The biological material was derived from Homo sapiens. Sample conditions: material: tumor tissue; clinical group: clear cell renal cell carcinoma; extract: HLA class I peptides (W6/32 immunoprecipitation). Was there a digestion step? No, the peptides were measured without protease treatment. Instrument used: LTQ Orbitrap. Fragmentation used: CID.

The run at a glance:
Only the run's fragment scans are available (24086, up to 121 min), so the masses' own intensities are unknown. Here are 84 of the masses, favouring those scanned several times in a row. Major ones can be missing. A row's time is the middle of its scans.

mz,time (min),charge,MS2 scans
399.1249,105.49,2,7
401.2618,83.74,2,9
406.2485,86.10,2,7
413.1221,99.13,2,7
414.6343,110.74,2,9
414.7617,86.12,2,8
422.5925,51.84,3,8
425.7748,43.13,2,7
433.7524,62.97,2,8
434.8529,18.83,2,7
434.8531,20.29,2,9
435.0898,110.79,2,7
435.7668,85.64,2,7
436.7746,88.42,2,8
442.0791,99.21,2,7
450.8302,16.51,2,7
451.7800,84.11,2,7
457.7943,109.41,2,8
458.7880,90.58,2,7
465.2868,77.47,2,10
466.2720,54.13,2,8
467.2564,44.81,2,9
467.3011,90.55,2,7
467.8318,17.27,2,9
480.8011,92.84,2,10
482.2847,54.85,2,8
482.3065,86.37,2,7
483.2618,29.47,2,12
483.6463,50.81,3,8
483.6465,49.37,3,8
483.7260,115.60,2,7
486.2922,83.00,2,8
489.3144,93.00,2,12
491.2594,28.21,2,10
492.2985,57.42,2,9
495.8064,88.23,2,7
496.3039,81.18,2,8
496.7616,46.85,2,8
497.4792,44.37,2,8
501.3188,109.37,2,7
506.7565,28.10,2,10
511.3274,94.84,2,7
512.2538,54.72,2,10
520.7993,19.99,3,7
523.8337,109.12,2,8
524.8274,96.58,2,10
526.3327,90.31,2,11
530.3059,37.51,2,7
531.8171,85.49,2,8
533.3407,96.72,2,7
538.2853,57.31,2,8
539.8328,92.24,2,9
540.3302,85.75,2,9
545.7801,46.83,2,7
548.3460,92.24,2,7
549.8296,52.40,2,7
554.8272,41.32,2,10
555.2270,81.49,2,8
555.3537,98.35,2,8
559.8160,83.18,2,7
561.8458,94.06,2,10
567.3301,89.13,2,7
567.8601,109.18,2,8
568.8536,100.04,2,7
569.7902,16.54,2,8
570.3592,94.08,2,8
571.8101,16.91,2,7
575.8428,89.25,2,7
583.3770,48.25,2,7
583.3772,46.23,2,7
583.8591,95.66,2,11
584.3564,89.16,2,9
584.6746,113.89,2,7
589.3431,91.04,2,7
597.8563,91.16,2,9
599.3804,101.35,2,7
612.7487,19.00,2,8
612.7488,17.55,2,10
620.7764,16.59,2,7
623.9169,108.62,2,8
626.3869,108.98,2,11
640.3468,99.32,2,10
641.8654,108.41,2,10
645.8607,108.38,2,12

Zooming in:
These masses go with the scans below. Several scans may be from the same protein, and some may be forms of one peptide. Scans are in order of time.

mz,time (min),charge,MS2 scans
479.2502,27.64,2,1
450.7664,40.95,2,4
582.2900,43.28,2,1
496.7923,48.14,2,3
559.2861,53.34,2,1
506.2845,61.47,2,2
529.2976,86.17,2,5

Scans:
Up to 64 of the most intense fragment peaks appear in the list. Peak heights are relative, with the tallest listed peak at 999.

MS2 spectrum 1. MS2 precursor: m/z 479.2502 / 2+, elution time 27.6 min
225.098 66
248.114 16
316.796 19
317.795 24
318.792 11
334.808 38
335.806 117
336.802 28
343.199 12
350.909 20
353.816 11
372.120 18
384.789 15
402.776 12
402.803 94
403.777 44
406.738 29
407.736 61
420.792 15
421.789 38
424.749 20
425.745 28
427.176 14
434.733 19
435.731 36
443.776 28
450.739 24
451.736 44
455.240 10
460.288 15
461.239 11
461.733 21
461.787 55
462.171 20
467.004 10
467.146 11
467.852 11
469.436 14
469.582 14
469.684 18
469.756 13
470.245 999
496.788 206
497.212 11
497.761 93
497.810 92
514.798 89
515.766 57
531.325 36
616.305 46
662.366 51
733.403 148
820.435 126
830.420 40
Peak labels:
  460.288 y4
  531.325 y5
  662.366 y6
  733.403 y7
  820.435 y8
  225.098 b2
  427.176 b4
  470.245 p-H2O++
Likeliest peptide: HSAMAVVSR (0.99)
Protein: E3 ubiquitin-protein ligase HECTD1 (HECTD1, Q9ULT8)

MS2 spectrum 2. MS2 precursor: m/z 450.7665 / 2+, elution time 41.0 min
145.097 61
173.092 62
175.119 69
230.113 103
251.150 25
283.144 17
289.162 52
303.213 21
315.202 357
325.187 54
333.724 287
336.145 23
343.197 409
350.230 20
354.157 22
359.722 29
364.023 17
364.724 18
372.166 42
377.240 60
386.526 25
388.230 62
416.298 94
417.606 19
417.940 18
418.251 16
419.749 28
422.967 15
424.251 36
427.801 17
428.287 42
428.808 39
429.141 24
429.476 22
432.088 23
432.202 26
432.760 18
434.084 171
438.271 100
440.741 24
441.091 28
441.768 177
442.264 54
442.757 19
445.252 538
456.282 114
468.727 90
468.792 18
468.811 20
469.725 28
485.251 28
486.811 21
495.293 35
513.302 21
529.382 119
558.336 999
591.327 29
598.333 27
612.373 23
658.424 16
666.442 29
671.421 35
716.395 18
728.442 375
Peak labels:
  175.119 y1
  289.162 y2
  388.230 y3
  445.252 y4
  558.336 y5
  671.421 y6
  728.442 y7
  364.724 y7++
  173.092 b2
  230.113 b3
  343.197 b4
  456.282 b5
  513.302 b6
  612.373 b7
  325.187 b4-H2O
  438.271 b5-H2O
  495.293 b6-H2O
  145.097 a2
  315.202 a4
  428.287 a5
Likeliest peptide: TAGIIGVNR (0.99)
Protein: Clathrin heavy chain 1 (CLTC, Q00610)

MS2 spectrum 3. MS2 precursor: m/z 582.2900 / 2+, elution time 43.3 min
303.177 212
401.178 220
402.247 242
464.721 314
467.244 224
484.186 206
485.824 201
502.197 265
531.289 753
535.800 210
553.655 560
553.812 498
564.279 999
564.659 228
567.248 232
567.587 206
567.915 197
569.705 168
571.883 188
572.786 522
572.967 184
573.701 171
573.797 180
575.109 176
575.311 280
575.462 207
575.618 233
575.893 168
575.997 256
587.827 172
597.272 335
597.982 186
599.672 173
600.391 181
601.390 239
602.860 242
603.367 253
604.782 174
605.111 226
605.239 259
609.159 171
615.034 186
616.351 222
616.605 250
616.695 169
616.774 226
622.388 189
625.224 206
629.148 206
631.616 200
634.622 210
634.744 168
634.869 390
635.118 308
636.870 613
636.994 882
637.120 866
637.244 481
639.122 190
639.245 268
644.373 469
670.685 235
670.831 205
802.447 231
Peak labels:
  303.177 y2
  402.247 y3
  531.289 y4
  644.373 y5
  802.447 y7
  467.244 y8++
  502.197 b5-H2O
Likeliest peptide: ETMGTIEVQR (0.90)
Protein: Mitochondrial import receptor subunit TOM70 (TOMM70, O94826)

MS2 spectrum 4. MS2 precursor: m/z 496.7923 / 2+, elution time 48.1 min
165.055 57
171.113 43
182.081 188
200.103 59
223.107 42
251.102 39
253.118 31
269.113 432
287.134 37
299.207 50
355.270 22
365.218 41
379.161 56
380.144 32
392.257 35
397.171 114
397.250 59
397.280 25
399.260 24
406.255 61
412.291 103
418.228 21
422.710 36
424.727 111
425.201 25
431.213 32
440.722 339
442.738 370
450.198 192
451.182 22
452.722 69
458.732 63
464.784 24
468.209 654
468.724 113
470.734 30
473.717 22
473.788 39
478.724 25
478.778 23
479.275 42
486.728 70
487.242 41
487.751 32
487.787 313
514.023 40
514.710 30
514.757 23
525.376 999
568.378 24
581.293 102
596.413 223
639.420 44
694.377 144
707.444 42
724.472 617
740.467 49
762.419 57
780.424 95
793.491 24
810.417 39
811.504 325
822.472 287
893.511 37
Peak labels:
  182.081 y1
  269.113 y2
  397.171 y3
  468.209 y4
  581.293 y5
  694.377 y6
  822.472 y7
  893.511 y8
  171.113 b2
  299.207 b3
  412.291 b4
  525.376 b5
  596.413 b6
  724.472 b7
  811.504 b8
  406.255 b8++
  251.102 y2-H2O
  379.161 y3-H2O
  380.144 y3-NH3
  450.198 y4-H2O
  451.182 y4-NH3
  707.444 b7-NH3
  793.491 b8-H2O
  397.250 b8-H2O++
  487.787 p-H2O++
  200.103 int. AQ
  287.134 int. AQS
  355.270 int. KLL
Likeliest peptide: VAKLLAQSY (0.99)
Protein: Angiomotin-like protein 2 (AMOTL2, Q9Y2J4)

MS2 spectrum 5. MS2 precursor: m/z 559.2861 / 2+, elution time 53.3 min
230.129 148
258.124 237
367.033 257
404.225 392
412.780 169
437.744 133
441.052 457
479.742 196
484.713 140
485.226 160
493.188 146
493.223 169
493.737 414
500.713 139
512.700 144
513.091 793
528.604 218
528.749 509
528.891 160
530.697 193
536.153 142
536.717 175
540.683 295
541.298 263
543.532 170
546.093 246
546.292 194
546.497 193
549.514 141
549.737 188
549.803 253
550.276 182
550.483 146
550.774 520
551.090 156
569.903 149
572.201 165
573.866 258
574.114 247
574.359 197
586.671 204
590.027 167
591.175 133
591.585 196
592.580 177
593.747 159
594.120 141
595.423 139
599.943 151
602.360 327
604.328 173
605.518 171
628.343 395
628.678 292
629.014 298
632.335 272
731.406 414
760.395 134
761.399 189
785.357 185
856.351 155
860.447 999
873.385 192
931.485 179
Peak labels:
  602.360 y5
  731.406 y6
  860.447 y7
  931.485 y8
  258.124 b2
  873.385 b7
  493.737 b8++
  856.351 b7-NH3
  485.226 b8-NH3++
  230.129 a2
  550.276 p-H2O++
  550.774 p-NH3++
Likeliest peptide: WAEENSRLL (0.99)
Protein: Glutamate carboxypeptidase 2 (FOLH1, Q04609)

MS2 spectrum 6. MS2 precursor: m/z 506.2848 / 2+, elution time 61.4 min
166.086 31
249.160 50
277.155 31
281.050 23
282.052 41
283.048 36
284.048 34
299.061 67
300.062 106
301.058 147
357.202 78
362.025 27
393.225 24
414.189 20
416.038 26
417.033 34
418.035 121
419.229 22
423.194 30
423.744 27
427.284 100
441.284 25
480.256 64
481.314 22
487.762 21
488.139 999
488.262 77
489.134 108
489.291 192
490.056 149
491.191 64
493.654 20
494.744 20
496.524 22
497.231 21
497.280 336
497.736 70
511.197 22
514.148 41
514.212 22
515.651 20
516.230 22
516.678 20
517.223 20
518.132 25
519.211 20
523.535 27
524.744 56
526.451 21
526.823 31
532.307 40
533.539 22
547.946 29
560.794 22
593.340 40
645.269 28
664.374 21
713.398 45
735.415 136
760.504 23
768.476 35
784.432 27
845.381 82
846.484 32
Peak labels:
  166.086 y1
  393.225 y3
  480.256 y4
  593.340 y5
  664.374 y6
  735.415 y7
  277.155 b2
  419.229 b4
  532.307 b5
  846.484 b8
  423.744 b8++
  249.160 a2
  497.280 p-H2O++
Likeliest peptide: YIAAISARF (0.99)
Protein: Cytoplasmic polyadenylation element-binding protein 2 (CPEB2, Q7Z5Q1) (or a close relative)

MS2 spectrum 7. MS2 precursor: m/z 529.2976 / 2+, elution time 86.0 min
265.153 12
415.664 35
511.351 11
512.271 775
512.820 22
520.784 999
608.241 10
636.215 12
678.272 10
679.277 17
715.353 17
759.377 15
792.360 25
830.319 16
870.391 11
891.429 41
Peak labels: no ion series assigned
Likeliest peptide: unknown

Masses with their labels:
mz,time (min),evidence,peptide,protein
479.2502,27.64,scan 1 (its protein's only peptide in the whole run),HSAMAVVSR,HECTD1 (rests on one peptide)
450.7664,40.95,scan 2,TAGIIGVNR,CLTC
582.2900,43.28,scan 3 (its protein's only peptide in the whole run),ETMGTIEVQR,TOMM70 (rests on one peptide)
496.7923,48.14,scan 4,VAKLLAQSY,AMOTL2
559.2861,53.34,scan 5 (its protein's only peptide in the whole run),WAEENSRLL,FOLH1 (rests on one peptide)
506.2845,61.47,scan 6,YIAAISARF,CPEB2 (or a close relative)
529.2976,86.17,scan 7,not assigned,-